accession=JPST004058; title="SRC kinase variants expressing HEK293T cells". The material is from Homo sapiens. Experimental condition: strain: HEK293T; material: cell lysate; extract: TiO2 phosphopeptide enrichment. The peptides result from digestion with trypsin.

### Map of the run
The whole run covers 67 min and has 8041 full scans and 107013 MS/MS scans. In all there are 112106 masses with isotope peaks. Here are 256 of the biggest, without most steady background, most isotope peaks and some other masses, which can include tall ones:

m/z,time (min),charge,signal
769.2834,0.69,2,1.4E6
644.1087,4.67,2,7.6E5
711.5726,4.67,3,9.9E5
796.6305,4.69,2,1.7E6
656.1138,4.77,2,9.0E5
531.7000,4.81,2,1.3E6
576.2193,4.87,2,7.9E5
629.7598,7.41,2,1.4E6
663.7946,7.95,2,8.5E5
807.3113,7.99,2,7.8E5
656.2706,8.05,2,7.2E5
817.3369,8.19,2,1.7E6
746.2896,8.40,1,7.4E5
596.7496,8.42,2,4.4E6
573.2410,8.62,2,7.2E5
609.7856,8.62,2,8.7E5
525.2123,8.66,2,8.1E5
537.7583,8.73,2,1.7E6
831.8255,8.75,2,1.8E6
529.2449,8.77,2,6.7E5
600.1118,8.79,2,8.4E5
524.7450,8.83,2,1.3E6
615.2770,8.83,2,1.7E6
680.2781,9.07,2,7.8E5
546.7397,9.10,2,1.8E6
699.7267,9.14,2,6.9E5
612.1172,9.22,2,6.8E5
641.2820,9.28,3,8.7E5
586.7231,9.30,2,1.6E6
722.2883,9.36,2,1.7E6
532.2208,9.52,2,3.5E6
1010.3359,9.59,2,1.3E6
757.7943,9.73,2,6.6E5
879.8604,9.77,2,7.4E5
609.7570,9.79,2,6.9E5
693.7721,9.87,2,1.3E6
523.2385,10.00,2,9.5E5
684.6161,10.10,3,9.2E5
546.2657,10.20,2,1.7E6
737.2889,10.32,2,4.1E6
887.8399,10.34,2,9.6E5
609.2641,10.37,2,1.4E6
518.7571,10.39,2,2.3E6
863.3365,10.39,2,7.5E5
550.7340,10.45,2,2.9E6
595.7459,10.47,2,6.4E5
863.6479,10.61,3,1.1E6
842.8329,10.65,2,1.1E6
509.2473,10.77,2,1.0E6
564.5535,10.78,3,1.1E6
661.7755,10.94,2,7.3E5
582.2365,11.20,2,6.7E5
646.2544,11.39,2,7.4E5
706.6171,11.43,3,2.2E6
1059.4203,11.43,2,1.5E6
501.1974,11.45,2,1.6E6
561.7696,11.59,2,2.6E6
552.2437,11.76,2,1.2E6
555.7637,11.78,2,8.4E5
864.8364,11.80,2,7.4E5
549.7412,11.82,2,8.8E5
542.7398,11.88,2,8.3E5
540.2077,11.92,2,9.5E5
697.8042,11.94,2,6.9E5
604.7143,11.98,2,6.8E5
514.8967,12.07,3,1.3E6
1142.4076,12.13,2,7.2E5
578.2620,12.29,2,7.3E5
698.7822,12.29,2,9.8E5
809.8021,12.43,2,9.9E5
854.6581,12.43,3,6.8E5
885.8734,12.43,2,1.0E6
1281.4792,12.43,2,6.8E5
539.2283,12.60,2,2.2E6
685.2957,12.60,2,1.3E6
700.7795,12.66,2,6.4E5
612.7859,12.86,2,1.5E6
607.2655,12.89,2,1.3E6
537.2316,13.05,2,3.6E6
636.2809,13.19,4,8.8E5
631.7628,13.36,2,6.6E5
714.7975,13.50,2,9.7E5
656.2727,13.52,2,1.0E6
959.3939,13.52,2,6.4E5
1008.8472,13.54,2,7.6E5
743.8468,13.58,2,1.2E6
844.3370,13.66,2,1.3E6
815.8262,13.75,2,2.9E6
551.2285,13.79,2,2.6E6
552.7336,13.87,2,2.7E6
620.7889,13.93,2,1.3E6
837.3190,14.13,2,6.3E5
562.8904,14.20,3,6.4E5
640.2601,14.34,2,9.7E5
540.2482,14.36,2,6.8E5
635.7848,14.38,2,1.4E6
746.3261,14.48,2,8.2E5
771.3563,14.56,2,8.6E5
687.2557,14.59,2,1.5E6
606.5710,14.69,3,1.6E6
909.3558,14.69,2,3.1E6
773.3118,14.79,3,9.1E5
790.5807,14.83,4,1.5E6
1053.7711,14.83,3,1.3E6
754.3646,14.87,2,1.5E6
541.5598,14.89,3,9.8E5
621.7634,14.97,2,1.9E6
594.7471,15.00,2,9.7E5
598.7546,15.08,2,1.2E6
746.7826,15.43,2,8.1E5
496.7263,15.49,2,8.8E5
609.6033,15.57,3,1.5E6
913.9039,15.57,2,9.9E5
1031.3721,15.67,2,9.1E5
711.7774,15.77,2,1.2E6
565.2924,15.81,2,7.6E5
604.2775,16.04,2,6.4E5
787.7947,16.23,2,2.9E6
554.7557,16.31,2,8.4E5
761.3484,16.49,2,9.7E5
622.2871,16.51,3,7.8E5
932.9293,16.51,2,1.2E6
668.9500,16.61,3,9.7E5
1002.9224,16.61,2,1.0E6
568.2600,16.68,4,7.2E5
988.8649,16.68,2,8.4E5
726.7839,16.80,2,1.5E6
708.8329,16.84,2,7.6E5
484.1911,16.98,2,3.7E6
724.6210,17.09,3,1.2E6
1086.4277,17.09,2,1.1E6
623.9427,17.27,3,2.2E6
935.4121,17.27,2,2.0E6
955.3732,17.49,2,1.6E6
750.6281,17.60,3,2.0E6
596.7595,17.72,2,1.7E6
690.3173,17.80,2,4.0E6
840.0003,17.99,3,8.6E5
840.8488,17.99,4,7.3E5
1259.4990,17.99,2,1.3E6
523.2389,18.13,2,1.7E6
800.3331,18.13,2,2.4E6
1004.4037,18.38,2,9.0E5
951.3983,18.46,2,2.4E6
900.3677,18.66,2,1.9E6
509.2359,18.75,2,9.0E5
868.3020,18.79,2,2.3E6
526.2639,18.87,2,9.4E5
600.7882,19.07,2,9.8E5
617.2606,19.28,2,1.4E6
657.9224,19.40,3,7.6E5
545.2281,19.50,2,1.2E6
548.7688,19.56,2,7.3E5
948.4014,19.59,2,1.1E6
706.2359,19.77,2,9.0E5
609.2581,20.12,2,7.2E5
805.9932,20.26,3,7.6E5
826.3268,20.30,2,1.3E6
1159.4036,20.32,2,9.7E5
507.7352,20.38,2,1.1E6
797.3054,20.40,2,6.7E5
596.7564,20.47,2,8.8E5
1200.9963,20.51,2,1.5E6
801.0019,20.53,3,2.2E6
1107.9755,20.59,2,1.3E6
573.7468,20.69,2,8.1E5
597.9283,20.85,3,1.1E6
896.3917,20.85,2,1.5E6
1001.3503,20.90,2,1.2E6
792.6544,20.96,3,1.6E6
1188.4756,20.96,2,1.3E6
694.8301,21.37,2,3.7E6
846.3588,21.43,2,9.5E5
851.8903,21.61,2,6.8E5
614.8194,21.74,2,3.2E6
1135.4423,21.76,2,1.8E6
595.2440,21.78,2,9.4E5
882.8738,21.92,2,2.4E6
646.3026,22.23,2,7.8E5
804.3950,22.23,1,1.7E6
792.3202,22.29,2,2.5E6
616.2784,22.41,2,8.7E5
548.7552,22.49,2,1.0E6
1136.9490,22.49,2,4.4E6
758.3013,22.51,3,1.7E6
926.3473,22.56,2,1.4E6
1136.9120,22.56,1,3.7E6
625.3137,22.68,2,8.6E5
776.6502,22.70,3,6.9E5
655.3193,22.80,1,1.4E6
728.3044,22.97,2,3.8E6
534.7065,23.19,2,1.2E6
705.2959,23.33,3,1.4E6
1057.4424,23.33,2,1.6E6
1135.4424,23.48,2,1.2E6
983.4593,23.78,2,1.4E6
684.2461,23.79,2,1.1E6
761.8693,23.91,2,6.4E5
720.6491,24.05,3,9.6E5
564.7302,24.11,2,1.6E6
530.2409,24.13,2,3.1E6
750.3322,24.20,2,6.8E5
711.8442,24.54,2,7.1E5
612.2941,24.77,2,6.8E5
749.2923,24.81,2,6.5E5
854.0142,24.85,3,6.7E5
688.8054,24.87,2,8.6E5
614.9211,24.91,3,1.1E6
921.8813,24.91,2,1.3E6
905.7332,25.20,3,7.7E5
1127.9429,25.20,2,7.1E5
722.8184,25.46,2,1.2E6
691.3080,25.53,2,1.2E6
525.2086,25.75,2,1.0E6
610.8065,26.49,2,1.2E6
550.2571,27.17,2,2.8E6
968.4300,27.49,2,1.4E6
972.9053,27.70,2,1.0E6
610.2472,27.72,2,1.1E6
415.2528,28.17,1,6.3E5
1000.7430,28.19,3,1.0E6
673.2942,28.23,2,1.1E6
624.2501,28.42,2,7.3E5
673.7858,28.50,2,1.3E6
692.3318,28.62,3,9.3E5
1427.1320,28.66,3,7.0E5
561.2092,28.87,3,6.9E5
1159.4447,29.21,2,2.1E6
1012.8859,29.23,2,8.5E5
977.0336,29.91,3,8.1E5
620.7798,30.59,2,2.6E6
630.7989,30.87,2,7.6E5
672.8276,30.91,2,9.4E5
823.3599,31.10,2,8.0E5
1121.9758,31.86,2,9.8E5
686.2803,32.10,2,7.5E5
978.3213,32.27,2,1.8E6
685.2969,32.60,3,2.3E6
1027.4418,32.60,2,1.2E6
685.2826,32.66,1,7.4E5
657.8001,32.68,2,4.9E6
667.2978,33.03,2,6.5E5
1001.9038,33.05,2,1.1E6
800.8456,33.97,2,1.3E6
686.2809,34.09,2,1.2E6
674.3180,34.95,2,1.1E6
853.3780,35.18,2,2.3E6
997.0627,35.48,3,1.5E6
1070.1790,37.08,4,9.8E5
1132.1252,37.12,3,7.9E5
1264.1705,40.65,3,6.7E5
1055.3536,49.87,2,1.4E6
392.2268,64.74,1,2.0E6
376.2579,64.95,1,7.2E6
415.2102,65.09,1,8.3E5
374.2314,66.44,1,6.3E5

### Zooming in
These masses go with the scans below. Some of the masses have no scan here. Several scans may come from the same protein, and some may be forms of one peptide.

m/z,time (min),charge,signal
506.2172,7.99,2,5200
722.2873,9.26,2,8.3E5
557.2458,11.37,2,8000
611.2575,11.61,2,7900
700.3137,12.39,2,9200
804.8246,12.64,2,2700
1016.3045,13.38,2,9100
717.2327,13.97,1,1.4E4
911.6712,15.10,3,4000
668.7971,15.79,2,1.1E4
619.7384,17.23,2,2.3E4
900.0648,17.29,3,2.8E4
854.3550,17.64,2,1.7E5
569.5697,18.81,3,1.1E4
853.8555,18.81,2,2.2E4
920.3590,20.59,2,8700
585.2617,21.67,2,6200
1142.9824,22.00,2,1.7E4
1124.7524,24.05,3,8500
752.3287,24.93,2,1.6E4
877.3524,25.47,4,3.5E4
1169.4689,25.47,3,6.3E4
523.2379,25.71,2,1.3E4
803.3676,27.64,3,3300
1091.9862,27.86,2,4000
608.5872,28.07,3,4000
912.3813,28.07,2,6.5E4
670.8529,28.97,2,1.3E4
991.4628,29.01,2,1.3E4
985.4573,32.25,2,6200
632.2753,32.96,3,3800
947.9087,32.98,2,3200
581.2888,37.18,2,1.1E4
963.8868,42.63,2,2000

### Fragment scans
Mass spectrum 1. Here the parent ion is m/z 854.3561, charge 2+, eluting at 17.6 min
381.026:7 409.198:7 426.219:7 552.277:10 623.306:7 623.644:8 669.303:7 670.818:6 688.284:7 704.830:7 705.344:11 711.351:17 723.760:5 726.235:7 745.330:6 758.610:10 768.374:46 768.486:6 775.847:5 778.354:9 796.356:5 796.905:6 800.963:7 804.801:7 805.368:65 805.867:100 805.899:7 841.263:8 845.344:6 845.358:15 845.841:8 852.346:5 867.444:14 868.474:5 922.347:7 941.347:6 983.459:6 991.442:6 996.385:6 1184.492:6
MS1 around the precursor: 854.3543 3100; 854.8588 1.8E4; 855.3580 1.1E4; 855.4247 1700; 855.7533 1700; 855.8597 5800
Candidates, best first:
#1 SNS[+79.9663]EVEDVGPTSHNR | 70%
#2 S[+79.9663]NSEVEDVGPTSHNR | 20%
Source protein: Probable ATP-dependent RNA helicase DDX10 (DDX10, Q13206)
Peaks accounted for, taking the likeliest candidate:
y_3-NH3	409.198
y_3	426.219
y_13-H3PO4++	704.830
y_6	711.351
b_6	726.235
y_7	768.374
prec-H3PO4++	805.368
prec-H3PO4++ iso1	805.867
b_7	841.263
prec-H2O++	845.344
prec-NH3++	845.841
y_8	867.444

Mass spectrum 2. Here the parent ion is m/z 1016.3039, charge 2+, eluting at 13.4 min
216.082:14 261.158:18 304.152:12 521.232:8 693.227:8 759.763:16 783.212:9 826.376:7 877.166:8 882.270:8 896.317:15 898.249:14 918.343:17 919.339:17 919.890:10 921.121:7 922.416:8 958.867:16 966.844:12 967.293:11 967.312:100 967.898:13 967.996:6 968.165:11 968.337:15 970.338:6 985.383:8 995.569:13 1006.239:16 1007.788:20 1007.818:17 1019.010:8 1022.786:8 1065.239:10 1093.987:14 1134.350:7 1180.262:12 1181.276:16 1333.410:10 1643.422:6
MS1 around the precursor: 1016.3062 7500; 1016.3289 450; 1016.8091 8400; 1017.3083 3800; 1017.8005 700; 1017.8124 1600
Candidates, best first:
#1 Y[+79.9663]RS[+79.9663]SEDS[+79.9663]DSEDMENK | 40%
#2 Y[+79.9663]RSS[+79.9663]EDS[+79.9663]DSEDMENK | 25%
#3 anything else | 35%
Source protein: Probable ATP-dependent RNA helicase DDX10 (DDX10, Q13206), if the peptide is right
Peaks accounted for, taking the likeliest candidate:
y_2	261.158
y_4	521.232
b_5	783.212
b_6	898.249
prec-H3PO4++	967.312
prec-NH3++	1007.788
b_7	1065.239
y_9	1134.350
b_8	1180.262

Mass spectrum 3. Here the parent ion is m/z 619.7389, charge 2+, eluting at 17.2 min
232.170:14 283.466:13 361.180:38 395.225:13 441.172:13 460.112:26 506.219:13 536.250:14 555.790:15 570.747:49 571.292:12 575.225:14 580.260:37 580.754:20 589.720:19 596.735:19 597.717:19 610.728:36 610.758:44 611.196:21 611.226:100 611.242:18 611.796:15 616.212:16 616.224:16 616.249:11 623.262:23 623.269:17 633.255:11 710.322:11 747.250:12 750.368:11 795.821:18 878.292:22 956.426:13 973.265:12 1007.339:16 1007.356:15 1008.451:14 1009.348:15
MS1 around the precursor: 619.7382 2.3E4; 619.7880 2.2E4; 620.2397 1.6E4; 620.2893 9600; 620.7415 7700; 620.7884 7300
Candidates, best first:
#1 RTY[+79.9663]DMMEGR | 98%
Source protein: Nuclear receptor corepressor 2 (NCOR2, Q9Y618)
Peaks accounted for:
y_3	361.180
internal TY[+79.9663]D	460.112
prec-H3PO4++	570.747
prec-H2O++	610.728
prec-NH3++	611.226
b_4	616.212
y_5	623.262
b_5	747.250
b_6	878.292
b_7	1007.339

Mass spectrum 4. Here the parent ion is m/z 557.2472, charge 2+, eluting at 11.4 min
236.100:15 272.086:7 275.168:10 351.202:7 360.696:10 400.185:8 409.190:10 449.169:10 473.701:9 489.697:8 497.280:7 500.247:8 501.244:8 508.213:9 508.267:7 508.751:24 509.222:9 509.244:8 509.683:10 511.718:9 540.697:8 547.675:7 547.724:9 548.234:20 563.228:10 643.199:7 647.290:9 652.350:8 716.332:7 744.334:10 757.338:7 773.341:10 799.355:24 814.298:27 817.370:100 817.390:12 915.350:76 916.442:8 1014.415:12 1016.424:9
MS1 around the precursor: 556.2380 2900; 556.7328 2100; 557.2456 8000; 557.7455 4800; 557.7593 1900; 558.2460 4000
Candidates, best first:
#1 VVTS[+79.9663]ENEAGK | 99%
Source protein: Nuclear autoantigenic sperm protein (NASP, P49321)
Peaks accounted for:
y_3	275.168
y_8-H3PO4++	409.190
y_8-H2O++	449.169
y_5-H2O	500.247
prec-H2O++	548.234
y_6	647.290
y_7-H3PO4	716.332
y_7	814.298
y_8-H3PO4	817.370
y_8	915.350
y_9-H3PO4	916.442
y_9	1014.415

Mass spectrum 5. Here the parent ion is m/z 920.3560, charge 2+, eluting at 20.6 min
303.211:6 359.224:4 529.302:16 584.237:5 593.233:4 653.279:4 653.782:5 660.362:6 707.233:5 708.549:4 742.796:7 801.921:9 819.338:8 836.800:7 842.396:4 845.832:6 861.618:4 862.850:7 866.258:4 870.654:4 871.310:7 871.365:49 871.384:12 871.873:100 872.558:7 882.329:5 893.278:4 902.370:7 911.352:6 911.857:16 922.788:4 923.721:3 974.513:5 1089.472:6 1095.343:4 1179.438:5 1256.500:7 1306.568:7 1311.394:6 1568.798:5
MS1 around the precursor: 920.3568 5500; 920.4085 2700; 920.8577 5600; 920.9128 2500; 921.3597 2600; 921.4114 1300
Candidates, best first:
#1 DSAYFS[+79.9663]DNDSEPEKR | 80%
#2 DSAY[+79.9663]FSDNDSEPEKR | 10%
#3 DSAYFSDNDS[+79.9663]EPEKR | 10%
Source protein: Serine/threonine-protein kinase LMTK2 (LMTK2, Q8IWU2)
Peaks accounted for, taking the likeliest candidate:
y_2	303.211
y_4	529.302
b_5	584.237
y_11-H3PO4++	653.279
y_11-H3PO4++ iso1	653.782
y_13++	819.338
y_7-H2O	842.396
y_14++	862.850
b_7	866.258
prec-H3PO4++	871.365
prec-H3PO4++ iso1	871.873
b_8-H3PO4	882.329
prec-H2O++	911.352
prec-NH3++	911.857
y_9	1089.472
b_9	1095.343
y_10	1256.500
b_11	1311.394

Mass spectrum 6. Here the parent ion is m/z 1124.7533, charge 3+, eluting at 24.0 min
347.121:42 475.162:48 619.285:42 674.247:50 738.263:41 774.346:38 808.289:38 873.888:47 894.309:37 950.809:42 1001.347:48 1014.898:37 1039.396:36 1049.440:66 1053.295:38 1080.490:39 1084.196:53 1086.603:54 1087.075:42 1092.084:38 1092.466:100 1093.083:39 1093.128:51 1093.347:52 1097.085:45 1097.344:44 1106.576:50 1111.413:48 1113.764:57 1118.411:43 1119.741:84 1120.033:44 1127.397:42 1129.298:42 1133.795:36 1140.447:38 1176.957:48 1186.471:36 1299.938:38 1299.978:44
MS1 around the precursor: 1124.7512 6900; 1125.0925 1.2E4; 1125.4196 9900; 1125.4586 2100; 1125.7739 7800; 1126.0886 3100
Candidates, best first:
#1 TEDESLVENNDNIDET[+79.9663]EGS[+79.9663]EEDDKENDK | 50%
#2 anything else | 50%
Source protein: a variant or close relative of Nuclear autoantigenic sperm protein (NASP, P49321), if the peptide is right
Peaks accounted for:
b_4	475.162
b_7	774.346
y_17-H3PO4++	1014.898
prec-H3PO4+++	1092.084
y_21++	1299.938

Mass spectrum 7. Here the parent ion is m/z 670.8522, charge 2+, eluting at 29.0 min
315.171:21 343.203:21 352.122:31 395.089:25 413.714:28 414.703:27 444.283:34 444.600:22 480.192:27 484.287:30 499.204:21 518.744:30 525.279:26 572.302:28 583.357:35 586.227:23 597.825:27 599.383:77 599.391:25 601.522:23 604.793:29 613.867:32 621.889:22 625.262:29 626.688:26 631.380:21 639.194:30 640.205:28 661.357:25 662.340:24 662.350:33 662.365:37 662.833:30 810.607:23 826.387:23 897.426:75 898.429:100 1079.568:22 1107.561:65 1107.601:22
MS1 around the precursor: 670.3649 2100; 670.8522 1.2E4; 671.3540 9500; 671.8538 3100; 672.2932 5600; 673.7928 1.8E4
Candidates, best first:
#1 REVVVY[+79.9663]APLSK | 99%
Source protein: Lymphoid-specific helicase (HELLS, Q9NRZ9)
Peaks accounted for:
y_4	444.283
b_4	484.287
b_5	583.357
prec-NH3++	662.340
b_6	826.387
b_7	897.426
a_9	1079.568
b_9	1107.561

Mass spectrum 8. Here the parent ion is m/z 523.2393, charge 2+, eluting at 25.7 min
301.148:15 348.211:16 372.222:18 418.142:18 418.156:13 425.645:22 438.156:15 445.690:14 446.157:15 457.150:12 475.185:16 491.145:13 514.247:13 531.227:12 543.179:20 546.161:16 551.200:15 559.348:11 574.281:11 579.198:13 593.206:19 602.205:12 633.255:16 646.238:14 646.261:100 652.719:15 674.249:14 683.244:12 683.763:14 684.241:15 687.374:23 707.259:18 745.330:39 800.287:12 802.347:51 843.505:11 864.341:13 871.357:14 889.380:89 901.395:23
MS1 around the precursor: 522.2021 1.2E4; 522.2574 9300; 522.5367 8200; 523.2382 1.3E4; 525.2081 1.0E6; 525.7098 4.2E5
Candidates, best first:
#1 GVSGVDLY[+79.9663]R | 99%
Source protein: Nuclear receptor corepressor 2 (NCOR2, Q9Y618)
Peaks accounted for:
b_4	301.148
y_2	418.142
y_3	531.227
y_4	646.261
y_5	745.330
y_6	802.347
b_8	871.357
y_7	889.380

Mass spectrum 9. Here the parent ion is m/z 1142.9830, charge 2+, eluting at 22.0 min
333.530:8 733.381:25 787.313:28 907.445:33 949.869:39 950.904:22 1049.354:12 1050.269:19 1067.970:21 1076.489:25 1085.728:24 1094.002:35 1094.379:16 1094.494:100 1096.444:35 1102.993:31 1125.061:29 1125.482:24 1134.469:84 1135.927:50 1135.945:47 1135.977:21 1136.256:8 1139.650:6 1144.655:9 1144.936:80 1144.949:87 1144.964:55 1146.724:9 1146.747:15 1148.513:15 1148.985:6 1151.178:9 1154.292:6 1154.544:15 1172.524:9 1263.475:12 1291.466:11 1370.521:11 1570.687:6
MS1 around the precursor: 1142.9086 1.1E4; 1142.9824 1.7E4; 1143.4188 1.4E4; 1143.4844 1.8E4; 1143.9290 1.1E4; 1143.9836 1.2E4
Candidates, best first:
#1 IHQDS[+79.9663]ESGDELSSSSTEQIR | 30%
#2 IHQDSES[+79.9663]GDELSSSSTEQIR | 25%
#3 anything else | 45%
Source protein: Rho GTPase-activating protein 12 (ARHGAP12, Q8IWW6), if the peptide is right
Peaks accounted for, taking the likeliest candidate:
y_6	733.381
y_8	907.445
b_9	1049.354
prec-H3PO4++	1094.002
prec-NH3++	1134.469
b_11	1291.466

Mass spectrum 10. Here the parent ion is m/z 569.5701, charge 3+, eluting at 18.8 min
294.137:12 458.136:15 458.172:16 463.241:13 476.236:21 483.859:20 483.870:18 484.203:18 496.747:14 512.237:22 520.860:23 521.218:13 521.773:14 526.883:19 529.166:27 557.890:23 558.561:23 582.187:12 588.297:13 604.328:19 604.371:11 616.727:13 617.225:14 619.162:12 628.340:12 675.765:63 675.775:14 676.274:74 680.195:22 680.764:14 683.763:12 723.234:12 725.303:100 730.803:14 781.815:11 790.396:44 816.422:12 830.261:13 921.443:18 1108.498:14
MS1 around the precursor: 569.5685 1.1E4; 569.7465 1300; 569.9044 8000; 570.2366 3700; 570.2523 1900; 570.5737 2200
Candidates, best first:
#1 EQVY[+79.9663]DAMGEKEEAK | 99%
Source protein: Nuclear autoantigenic sperm protein (NASP, P49321)
Peaks accounted for:
internal VY[+79.9663]D	458.136
y_4	476.236
y_12+++	483.870
y_12+++ iso1	484.203
y_9++	496.747
b_4-H2O	582.187
y_5	604.328
y_11++	675.765
b_11++	680.764
y_12++	725.303
y_7	790.396
y_8	921.443

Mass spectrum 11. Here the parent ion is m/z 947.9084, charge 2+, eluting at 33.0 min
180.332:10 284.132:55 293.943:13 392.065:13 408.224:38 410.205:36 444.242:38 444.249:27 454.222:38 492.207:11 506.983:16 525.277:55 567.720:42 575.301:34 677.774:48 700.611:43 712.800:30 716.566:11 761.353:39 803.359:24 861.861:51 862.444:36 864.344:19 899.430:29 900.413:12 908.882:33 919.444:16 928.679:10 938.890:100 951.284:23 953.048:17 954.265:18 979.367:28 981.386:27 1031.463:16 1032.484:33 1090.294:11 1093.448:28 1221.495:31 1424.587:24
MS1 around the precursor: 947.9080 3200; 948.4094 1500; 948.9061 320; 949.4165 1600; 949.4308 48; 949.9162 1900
Candidates, best first:
#1 ATEGIAMEIDY[+79.9663]ASC[+57.0215]KR | 90%
Source protein: Paired amphipathic helix protein Sin3a (SIN3A, Q96ST3)
Peaks accounted for:
b_8	803.359
y_14++	861.861
y_6	864.344
prec-H2O++	938.890
y_7	979.367
b_10	1031.463
y_9	1221.495

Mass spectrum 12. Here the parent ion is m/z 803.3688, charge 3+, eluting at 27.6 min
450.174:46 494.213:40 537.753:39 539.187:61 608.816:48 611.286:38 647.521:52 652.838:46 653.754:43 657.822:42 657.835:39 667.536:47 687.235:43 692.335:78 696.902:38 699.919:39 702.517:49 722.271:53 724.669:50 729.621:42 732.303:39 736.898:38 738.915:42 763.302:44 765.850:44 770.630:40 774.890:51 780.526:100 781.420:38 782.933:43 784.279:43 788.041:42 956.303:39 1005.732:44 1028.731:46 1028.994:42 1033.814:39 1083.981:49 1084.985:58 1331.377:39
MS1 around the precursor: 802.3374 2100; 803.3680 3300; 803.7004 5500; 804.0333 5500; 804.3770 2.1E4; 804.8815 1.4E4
Candidates, best first: unknown

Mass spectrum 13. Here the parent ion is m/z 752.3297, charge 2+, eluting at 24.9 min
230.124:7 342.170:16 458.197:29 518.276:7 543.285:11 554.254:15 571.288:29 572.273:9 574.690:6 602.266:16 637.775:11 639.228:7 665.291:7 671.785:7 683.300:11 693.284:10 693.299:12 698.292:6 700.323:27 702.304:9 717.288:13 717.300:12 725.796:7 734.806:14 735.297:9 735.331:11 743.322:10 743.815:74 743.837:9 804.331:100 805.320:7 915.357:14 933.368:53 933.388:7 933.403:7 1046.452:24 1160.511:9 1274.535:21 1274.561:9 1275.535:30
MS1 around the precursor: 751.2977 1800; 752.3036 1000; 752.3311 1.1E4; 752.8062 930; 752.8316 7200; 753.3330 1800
Candidates, best first:
#1 TQNNLESDY[+79.9663]LAR | 99%
Source protein: Uncharacterized protein FLJ45252 (Q6ZSR9)
Peaks accounted for:
b_4	458.197
a_5	543.285
b_5-NH3	554.254
b_5	571.288
y_4	602.266
y_10++	637.775
b_6-NH3	683.300
y_11-NH3++	693.284
b_6	700.323
y_5	717.300
prec-H2O++	743.322
prec-NH3++	743.815
y_6	804.331
y_7-H2O	915.357
y_7	933.368
y_8	1046.452
y_9	1160.511
y_10	1274.535
y_10 iso1	1275.535

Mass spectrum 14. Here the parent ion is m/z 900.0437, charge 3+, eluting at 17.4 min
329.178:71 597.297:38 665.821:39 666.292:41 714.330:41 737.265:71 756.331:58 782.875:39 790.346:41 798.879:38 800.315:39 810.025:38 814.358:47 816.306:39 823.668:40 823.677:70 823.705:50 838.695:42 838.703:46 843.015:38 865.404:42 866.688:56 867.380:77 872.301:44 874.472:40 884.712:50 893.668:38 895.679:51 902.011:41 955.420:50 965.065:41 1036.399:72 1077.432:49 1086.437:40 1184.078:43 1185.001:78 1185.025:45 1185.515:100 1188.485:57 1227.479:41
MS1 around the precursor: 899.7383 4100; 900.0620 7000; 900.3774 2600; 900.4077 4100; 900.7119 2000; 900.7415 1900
Candidates, best first:
#1 ATGPPSQNSNIGTGRGSEGDC[+57.0215]S[+79.9663]PEDK | 40%
#2 ATGPPSQNSNIGTGRGS[+79.9663]EGDC[+57.0215]SPEDK | 15%
#3 anything else | 45%
Source protein: G patch domain-containing protein 8 (GPATCH8, Q9UKJ3), if the peptide is right
Peaks accounted for, taking the likeliest candidate:
y_13++	737.265
b_17-H2O++	782.875
y_15++	816.306
y_23+++	823.668
prec-H3PO4+++	867.380

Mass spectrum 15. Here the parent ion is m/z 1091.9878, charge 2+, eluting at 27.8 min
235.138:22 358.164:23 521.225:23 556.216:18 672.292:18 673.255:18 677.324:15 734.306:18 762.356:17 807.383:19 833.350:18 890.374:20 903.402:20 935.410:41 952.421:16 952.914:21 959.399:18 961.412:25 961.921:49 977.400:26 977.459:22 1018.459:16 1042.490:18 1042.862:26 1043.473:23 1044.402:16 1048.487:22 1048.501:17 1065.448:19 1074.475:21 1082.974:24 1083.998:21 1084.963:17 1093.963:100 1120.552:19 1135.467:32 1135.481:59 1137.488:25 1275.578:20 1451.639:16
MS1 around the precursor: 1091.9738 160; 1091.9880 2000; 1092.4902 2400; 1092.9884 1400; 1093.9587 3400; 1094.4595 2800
Candidates, best first:
#1 YVTQGQEEIASSGTSY[+79.9663]LNR | 50%
#2 anything else | 50%
Source protein: Regulator of nonsense transcripts 1 (UPF1, Q92900), if the peptide is right
Peaks accounted for:
b_6	677.324
y_6	833.350
y_7	890.374
b_8	935.410
y_17-NH3++	952.421
y_17-NH3++ iso1	952.914
y_8-H2O	959.399
y_8	977.400
b_9	1048.501
prec-H2O++	1082.974
y_10	1135.481
b_12-H2O	1275.578
b_14	1451.639

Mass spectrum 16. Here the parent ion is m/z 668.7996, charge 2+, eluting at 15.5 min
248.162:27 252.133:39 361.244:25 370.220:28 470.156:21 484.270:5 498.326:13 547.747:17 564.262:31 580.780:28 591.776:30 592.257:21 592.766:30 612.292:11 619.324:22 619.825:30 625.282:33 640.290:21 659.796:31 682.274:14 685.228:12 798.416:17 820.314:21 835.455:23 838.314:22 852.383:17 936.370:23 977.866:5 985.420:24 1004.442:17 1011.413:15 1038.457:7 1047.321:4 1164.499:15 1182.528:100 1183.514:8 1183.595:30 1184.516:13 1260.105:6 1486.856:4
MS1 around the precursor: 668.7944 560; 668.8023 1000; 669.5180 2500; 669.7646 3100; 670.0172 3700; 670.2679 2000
Candidates, best first:
#1 GPPTY[+79.9663]NEHITK | 95%
Source protein: Citron Rho-interacting kinase (CIT, O14578)
Peaks accounted for:
y_2	248.162
b_3	252.133
y_3	361.244
y_10++	640.290
prec-H2O++	659.796
internal PTY[+79.9663]NE	685.228
y_9-H2O	1164.499
y_9	1182.528

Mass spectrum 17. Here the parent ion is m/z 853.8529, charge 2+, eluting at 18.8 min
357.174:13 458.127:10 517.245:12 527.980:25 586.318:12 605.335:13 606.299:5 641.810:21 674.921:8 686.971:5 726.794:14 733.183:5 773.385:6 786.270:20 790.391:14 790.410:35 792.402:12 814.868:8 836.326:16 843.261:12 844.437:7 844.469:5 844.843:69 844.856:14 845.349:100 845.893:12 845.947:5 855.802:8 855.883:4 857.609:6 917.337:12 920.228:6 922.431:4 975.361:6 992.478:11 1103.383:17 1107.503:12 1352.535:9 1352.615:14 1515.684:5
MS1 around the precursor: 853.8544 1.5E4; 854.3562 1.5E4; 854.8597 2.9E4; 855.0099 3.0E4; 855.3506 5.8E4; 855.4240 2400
Candidates, best first:
#1 EQVY[+79.9663]DAMGEKEEAK | 90%
Source protein: Nuclear autoantigenic sperm protein (NASP, P49321)
Peaks accounted for:
b_3	357.174
y_5-H2O	586.318
b_6	786.270
y_7	790.391
prec-H2O++	844.843
prec-NH3++	845.349
y_9	992.478
b_9	1103.383
y_10	1107.503

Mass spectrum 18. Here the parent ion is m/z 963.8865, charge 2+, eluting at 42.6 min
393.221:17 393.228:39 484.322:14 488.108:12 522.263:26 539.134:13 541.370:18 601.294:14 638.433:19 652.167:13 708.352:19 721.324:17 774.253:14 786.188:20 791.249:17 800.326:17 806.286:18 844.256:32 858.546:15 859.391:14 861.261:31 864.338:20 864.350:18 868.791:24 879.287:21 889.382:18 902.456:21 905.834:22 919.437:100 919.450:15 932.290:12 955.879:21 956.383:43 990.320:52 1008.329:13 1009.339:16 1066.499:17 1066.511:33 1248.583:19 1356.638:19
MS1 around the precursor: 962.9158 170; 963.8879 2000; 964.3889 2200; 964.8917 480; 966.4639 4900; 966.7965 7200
Candidates, best first:
#1 AQEY[+79.9663]DSSFPNWEFAR | 75%
#2 AQEYDS[+79.9663]SFPNWEFAR | 10%
#3 anything else | 15%
Source protein: Kinesin-like protein KIF2C (KIF2C, Q99661)
Peaks accounted for, taking the likeliest candidate:
y_3	393.221
y_4	522.263
y_5	708.352
b_7	861.261
y_13++	864.338
y_7	919.437
b_8-H2O	990.320
b_8	1008.329
b_8 iso1	1009.339
y_8	1066.511

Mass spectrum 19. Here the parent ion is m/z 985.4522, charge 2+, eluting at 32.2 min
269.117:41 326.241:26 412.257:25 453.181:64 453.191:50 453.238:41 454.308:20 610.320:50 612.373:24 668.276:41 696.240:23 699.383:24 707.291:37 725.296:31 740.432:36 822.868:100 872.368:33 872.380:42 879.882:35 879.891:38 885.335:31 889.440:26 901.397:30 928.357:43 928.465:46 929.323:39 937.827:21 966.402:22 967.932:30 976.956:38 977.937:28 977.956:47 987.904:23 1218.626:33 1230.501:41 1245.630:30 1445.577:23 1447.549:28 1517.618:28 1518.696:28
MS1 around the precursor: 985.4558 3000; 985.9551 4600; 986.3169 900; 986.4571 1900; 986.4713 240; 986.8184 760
Candidates, best first:
#1 VLLQASQDENFGNTT[+79.9663]PR | 80%
#2 VLLQASQDENFGNT[+79.9663]TPR | 15%
Source protein: Nuclear pore complex protein Nup107 (NUP107, P57740)
Peaks accounted for, taking the likeliest candidate:
b_3	326.241
y_3	453.181
b_4	454.308
b_6	612.373
y_5	668.276
y_6-H2O	707.291
y_6	725.296
b_7	740.432
y_7	872.368
prec-NH3++	976.956
y_10	1230.501
b_11	1245.630
y_12	1445.577

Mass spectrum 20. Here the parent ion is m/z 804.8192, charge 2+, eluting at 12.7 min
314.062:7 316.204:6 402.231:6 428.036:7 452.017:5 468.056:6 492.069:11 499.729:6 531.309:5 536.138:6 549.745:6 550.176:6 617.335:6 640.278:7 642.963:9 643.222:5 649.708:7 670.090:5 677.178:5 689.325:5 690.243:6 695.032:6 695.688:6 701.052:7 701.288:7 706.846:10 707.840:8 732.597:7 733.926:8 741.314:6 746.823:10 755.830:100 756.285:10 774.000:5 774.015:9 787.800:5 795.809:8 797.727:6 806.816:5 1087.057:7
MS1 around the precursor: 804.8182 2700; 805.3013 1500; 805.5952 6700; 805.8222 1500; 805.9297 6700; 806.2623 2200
Candidates, best first:
#1 GRS[+79.9663]TDS[+79.9663]EVSQSPAK | 15%
#2 GRS[+79.9663]T[+79.9663]DSEVSQSPAK | 15%
#3 GRST[+79.9663]DS[+79.9663]EVSQSPAK | 10%
#4 GRSTDS[+79.9663]EVS[+79.9663]QSPAK | 5%
#5 anything else | 55%
Source protein: CCR4-NOT transcription complex subunit 3 (CNOT3, O75175), if the peptide is right
Peaks accounted for, taking the likeliest candidate:
y_4	402.231
y_6	617.335
prec-H3PO4++	755.830
prec-H2O++	795.809

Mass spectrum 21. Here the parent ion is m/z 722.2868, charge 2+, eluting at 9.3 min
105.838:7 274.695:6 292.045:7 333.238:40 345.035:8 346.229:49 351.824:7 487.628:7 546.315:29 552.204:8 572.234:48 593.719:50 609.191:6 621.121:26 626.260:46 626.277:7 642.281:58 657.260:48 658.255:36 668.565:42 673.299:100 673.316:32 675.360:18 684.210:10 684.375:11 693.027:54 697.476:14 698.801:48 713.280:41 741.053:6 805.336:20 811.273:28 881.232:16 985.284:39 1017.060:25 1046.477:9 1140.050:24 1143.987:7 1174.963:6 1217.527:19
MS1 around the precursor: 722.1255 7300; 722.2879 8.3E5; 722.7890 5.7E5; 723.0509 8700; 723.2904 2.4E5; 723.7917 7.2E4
Candidates, best first: unknown

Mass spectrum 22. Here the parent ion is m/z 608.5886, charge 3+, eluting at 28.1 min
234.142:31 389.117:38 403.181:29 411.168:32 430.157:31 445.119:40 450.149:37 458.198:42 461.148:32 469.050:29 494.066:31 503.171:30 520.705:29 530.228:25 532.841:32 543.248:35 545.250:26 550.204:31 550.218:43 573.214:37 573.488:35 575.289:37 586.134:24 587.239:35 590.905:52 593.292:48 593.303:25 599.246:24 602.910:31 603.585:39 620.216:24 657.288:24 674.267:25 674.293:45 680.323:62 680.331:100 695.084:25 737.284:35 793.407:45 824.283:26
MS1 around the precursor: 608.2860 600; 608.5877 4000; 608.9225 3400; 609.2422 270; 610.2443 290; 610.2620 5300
Candidates, best first:
#1 GREDESY[+79.9663]NISEVMSK | 95%
Source protein: Lymphoid-specific helicase (HELLS, Q9NRZ9)
Peaks accounted for:
y_2	234.142
b_7-H2O++	450.149
b_4	458.198
internal EDES	461.148
y_5-H2O	575.289
b_5	587.239
y_5	593.292
prec-NH3+++	602.910
b_6	674.267
y_6	680.331
y_7	793.407

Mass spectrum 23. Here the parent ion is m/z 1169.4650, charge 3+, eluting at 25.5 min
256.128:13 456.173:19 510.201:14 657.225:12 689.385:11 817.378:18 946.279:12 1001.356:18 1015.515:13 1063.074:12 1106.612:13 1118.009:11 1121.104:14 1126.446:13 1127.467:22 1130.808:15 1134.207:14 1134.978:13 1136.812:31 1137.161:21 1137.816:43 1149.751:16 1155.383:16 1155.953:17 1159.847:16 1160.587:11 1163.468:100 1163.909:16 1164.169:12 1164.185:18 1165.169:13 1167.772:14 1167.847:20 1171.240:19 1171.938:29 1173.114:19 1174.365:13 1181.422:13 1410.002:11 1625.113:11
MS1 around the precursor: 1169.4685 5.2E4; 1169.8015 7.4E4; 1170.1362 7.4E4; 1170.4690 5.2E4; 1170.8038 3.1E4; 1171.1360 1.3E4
Candidates, best first:
#1 EGEETEGS[+79.9663]EEDDKENDKTEEMPNDSVLENK | 30%
#2 EGEET[+79.9663]EGSEEDDKENDKTEEMPNDSVLENK | 25%
#3 anything else | 45%
Source protein: Nuclear autoantigenic sperm protein (NASP, P49321), if the peptide is right
Peaks accounted for, taking the likeliest candidate:
y_6	689.385
y_14++	817.378
b_17++	1001.356
y_9	1015.515
y_19++	1118.009
y_29+++	1126.446
prec-H3PO4+++	1136.812
prec-H2O+++	1163.468
b_20-H2O++	1171.938

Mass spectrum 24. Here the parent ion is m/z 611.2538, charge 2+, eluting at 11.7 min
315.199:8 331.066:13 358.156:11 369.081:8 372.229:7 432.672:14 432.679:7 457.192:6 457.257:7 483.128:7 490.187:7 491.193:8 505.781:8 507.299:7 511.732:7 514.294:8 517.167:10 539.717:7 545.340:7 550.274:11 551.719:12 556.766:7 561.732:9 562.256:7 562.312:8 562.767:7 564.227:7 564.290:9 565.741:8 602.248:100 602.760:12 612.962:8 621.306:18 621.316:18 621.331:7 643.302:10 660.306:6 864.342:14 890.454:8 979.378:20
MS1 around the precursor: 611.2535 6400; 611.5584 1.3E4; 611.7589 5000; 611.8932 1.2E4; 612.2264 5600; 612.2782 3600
Compared with scan 11, this peptide measures about 673.31 Da lighter. Recurring here: scan 11's y_6 and y_7. Moved by the same mass: that scan's b_10 to 358.156 (b_3 here).
Candidates, best first:
#1 EIDY[+79.9663]ASC[+57.0215]KR | 99%
Source protein: Paired amphipathic helix protein Sin3a (SIN3A, Q96ST3) (or a close relative)
Peaks accounted for:
b_3	358.156
y_6++	432.672
y_7++	490.187
y_4	550.274
prec-H3PO4++	562.256
prec-H2O++	602.248
y_5	621.316
y_6	864.342
y_7	979.378

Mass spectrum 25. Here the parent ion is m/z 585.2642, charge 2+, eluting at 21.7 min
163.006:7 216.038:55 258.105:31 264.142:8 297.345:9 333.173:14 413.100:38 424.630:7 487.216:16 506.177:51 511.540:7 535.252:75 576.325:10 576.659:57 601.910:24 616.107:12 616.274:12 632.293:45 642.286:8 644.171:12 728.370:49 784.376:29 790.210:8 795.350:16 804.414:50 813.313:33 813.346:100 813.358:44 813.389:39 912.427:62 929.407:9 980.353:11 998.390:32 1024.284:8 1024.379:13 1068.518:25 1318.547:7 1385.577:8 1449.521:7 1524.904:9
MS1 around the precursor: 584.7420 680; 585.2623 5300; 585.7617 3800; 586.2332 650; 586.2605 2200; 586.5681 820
Candidates, best first:
#1 EQVYDAMGEK | 90%
Source protein: Nuclear autoantigenic sperm protein (NASP, P49321)
Peaks accounted for:
b_2	258.105
y_3	333.173
y_5	535.252
y_7	813.346
y_8	912.427

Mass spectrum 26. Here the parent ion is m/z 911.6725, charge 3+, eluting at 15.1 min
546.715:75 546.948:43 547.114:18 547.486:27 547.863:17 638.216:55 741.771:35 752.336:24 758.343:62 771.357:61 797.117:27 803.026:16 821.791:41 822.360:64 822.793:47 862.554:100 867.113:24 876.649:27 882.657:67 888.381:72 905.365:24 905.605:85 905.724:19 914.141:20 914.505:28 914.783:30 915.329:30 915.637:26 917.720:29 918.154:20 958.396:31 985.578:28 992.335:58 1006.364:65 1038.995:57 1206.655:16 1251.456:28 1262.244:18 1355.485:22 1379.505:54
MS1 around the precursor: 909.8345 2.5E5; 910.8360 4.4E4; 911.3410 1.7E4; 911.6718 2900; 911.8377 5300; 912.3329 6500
Candidates, best first:
#1 SHTGERPY[+79.9663]AC[+57.0215]DQC[+57.0215]PY[+79.9663]AC[+57.0215]AQSSK | 40%
#2 S[+79.9663]HTGERPYAC[+57.0215]DQC[+57.0215]PY[+79.9663]AC[+57.0215]AQSSK | 15%
#3 anything else | 45%
Source protein: Zinc finger protein 296 (ZNF296, Q8WUU4), if the peptide is right
Peaks accounted for, taking the likeliest candidate:
b_12++	741.771
b_13++	821.791
y_21+++	882.657
y_10	1251.456
y_11	1379.505

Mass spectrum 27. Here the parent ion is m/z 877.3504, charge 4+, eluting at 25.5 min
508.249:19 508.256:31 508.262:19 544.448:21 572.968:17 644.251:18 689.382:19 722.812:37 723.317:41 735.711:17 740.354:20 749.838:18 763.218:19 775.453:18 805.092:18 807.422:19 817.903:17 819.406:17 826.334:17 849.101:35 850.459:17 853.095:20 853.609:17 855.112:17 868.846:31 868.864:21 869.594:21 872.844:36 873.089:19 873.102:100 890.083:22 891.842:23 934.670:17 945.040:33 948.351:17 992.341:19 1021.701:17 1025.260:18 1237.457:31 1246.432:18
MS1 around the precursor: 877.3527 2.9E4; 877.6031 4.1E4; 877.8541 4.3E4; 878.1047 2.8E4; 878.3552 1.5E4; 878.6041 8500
Candidates, best first:
#1 EGEETEGS[+79.9663]EEDDKENDKTEEMPNDSVLENK | 25%
#2 EGEET[+79.9663]EGSEEDDKENDKTEEMPNDSVLENK | 20%
#3 EGEETEGSEEDDKENDKT[+79.9663]EEMPNDSVLENK | 15%
#4 anything else | 40%
Source protein: Nuclear autoantigenic sperm protein (NASP, P49321), if the peptide is right
Peaks accounted for, taking the likeliest candidate:
y_9++	508.256
y_6	689.382
prec-H2O++++	872.844
prec-NH3++++	873.089
prec-H2O++++ iso1	873.102
b_17-H2O++	992.341
b_21-H2O++	1237.457
b_21++	1246.432

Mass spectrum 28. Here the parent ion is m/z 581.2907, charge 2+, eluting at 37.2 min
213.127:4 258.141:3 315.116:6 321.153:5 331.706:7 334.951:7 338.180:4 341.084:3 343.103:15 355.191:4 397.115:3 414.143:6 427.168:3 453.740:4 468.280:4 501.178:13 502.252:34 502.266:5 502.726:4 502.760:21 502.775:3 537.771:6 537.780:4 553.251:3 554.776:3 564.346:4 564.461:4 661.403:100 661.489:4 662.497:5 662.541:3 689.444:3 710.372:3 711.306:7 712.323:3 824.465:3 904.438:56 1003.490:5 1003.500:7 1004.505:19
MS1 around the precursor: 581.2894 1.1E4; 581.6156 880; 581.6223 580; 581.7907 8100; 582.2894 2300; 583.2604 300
Candidates, best first:
#1 SAVY[+79.9663]PLLYR | 99%
Source protein: Nuclear receptor corepressor 2 (NCOR2, Q9Y618)
Peaks accounted for:
b_3	258.141
y_2-NH3	321.153
y_2	338.180
internal VY[+79.9663]	343.103
internal AVY[+79.9663]	414.143
b_4	501.178
y_7++	502.252
y_8++	537.771
y_4	564.346
y_5	661.403
b_6	711.306
y_6	904.438
y_7	1003.500

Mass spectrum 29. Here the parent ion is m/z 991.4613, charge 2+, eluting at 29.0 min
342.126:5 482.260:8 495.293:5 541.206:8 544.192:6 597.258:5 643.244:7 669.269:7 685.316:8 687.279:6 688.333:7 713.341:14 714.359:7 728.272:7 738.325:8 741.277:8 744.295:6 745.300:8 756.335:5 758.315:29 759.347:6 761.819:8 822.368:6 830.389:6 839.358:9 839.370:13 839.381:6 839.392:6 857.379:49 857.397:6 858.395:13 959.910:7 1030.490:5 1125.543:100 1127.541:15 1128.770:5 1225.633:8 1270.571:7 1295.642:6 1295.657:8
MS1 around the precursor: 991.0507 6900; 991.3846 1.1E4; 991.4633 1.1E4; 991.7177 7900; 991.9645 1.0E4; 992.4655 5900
Candidates, best first:
#1 TITY[+79.9663]QAVPSEVPNEEPK | 90%
Source protein: Eukaryotic translation initiation factor 2A (EIF2A, Q9BY44)
Peaks accounted for:
b_4-H2O	541.206
b_5-H2O	669.269
b_5	687.279
y_6	713.341
b_6-NH3	741.277
b_6	758.315
b_7-H2O	839.370
b_7	857.379
y_10	1125.543
y_12	1295.642

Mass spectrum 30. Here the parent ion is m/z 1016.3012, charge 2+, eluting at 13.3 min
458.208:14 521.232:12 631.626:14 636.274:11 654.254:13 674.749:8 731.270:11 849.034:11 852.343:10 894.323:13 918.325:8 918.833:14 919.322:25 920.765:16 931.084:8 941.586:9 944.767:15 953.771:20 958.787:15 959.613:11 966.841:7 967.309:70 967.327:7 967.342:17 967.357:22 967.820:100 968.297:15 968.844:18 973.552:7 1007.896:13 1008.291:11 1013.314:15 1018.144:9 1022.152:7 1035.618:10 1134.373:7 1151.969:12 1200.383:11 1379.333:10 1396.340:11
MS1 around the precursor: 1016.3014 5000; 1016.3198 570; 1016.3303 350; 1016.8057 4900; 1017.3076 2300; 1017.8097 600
Candidates, best first:
#1 YRS[+79.9663]S[+79.9663]EDS[+79.9663]DSEDMENK | 30%
#2 Y[+79.9663]RSS[+79.9663]EDS[+79.9663]DSEDMENK | 10%
#3 Y[+79.9663]RS[+79.9663]SEDS[+79.9663]DSEDMENK | 10%
#4 anything else | 50%
Source protein: Probable ATP-dependent RNA helicase DDX10 (DDX10, Q13206), if the peptide is right
Peaks accounted for, taking the likeliest candidate:
y_4	521.232
y_5	636.274
y_7	852.343
prec-H3PO4++	967.309
y_8	967.357
y_9	1134.373
b_10-NH3	1379.333
b_10	1396.340

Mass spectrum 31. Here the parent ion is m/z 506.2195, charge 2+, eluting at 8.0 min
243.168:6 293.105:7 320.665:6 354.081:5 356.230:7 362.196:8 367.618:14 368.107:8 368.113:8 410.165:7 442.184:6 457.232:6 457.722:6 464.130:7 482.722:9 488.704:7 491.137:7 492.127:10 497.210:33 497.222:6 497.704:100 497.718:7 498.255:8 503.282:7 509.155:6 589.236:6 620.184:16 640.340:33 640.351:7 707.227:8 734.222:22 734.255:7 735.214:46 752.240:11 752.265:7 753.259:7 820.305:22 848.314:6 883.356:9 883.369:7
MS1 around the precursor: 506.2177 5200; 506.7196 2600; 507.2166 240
Candidates, best first:
#1 QY[+79.9663]HENIK | 99%
Source protein: Nuclear receptor corepressor 2 (NCOR2, Q9Y618)
Peaks accounted for:
y_2-NH3	243.168
b_2-H2O	354.081
y_3-H2O	356.230
b_5-H2O++	367.618
b_5-NH3++	368.113
y_6++	442.184
prec-H3PO4++	457.232
b_3-NH3	492.127
prec-H2O++	497.210
prec-NH3++	497.704
y_4	503.282
b_3	509.155
b_4-H2O	620.184
y_5	640.340
b_5-H2O	734.222
b_5-NH3	735.214
b_5	752.240
y_6	883.369

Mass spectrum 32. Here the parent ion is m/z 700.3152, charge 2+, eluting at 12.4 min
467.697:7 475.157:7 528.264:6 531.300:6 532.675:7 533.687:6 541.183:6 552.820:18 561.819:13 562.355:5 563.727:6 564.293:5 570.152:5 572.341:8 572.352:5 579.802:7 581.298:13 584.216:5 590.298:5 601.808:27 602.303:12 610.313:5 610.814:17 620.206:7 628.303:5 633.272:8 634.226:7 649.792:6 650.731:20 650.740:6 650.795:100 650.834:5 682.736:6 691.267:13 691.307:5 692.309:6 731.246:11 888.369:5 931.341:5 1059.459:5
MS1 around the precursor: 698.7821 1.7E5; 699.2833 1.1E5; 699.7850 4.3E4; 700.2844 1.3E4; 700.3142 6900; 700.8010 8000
Candidates, best first:
#1 LYYLGMPYGS[+79.9663]R | 20%
#2 LYY[+79.9663]LGMPYGSR | 15%
#3 LYYLGMPY[+79.9663]GSR | 10%
#4 LY[+79.9663]YLGMPYGSR | 10%
#5 anything else | 45%
Source protein: Dipeptidyl peptidase 9 (DPP9, Q86TI2), if the peptide is right
Peaks accounted for, taking the likeliest candidate:
b_5	610.313
prec-H2O++	691.307
y_6-H3PO4	692.309

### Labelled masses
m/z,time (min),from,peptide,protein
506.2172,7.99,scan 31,QY[+79.9663]HENIK,NCOR2
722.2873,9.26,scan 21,no label,-
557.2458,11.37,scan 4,VVTS[+79.9663]ENEAGK,NASP
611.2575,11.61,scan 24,EIDY[+79.9663]ASC[+57.0215]KR,SIN3A (or a close relative)
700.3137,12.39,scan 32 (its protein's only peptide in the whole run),LYYLGMPYGS[+79.9663]R (only a guess),"DPP9, if the peptide is right (rests on one peptide)"
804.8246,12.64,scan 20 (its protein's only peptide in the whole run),GRS[+79.9663]TDS[+79.9663]EVSQSPAK (only a guess),"CNOT3, if the peptide is right (rests on one peptide)"
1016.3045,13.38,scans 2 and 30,Y[+79.9663]RS[+79.9663]SEDS[+79.9663]DSEDMENK (only a guess),"DDX10, if the peptide is right"
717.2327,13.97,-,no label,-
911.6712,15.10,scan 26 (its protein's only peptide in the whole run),SHTGERPY[+79.9663]AC[+57.0215]DQC[+57.0215]PY[+79.9663]AC[+57.0215]AQSSK (only a guess),"ZNF296, if the peptide is right (rests on one peptide)"
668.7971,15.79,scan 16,GPPTY[+79.9663]NEHITK,CIT
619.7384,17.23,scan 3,RTY[+79.9663]DMMEGR,NCOR2
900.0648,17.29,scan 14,ATGPPSQNSNIGTGRGSEGDC[+57.0215]S[+79.9663]PEDK (only a guess),"GPATCH8, if the peptide is right"
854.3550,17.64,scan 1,SNS[+79.9663]EVEDVGPTSHNR (site uncertain),DDX10
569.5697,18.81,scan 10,EQVY[+79.9663]DAMGEKEEAK,NASP
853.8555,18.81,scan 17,EQVY[+79.9663]DAMGEKEEAK,NASP
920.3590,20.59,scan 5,DSAYFS[+79.9663]DNDSEPEKR (site uncertain),LMTK2
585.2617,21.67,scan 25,EQVYDAMGEK,NASP
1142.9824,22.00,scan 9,IHQDS[+79.9663]ESGDELSSSSTEQIR (only a guess),"ARHGAP12, if the peptide is right"
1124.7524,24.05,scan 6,TEDESLVENNDNIDET[+79.9663]EGS[+79.9663]EEDDKENDK (uncertain),"a variant or close relative of NASP, if the peptide is right"
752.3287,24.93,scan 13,TQNNLESDY[+79.9663]LAR,Uncharacterized protein FLJ45252 (Q6ZSR9)
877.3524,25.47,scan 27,EGEETEGS[+79.9663]EEDDKENDKTEEMPNDSVLENK (only a guess),"NASP, if the peptide is right"
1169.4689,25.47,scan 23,EGEETEGS[+79.9663]EEDDKENDKTEEMPNDSVLENK (only a guess),"NASP, if the peptide is right"
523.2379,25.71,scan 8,GVSGVDLY[+79.9663]R,NCOR2
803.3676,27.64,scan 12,no label,-
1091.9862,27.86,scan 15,YVTQGQEEIASSGTSY[+79.9663]LNR (uncertain),"UPF1, if the peptide is right"
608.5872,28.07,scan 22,GREDESY[+79.9663]NISEVMSK,HELLS
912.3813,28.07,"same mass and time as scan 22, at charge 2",GREDESY[+79.9663]NISEVMSK,HELLS
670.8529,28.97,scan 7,REVVVY[+79.9663]APLSK,HELLS
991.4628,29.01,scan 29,TITY[+79.9663]QAVPSEVPNEEPK,EIF2A
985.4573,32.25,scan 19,VLLQASQDENFGNTT[+79.9663]PR (site uncertain),NUP107
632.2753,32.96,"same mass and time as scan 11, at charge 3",ATEGIAMEIDY[+79.9663]ASC[+57.0215]KR,SIN3A
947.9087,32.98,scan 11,ATEGIAMEIDY[+79.9663]ASC[+57.0215]KR,SIN3A
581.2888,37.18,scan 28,SAVY[+79.9663]PLLYR,NCOR2
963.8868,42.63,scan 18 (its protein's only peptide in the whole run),AQEY[+79.9663]DSSFPNWEFAR (site uncertain),KIF2C (rests on one peptide)

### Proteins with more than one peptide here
- Scans 3, 8, 28 and 31: 4 peptides of Nuclear receptor corepressor 2 (NCOR2, Q9Y618). These scans cover residues 265-271, 1309-1317, 1617-1625 and 2236-2244 of its 2514 residues.
- Scans 4, 10, 17 and 25: 3 peptides of Nuclear autoantigenic sperm protein (NASP, P49321). These scans cover residues 145-158 and 318-327 of its 788 residues. Scans 6, 23 and 27 may belong here too.
- Scans 7 and 22: 2 peptides of Lymphoid-specific helicase (HELLS, Q9NRZ9). These scans cover residues 130-144 and 464-474 of its 838 residues.
- Scans 11 and 24: 2 peptides of Paired amphipathic helix protein Sin3a (SIN3A, Q96ST3). These scans cover residues 538-553 of its 1273 residues. 1 of the peptides could also come from a close relative.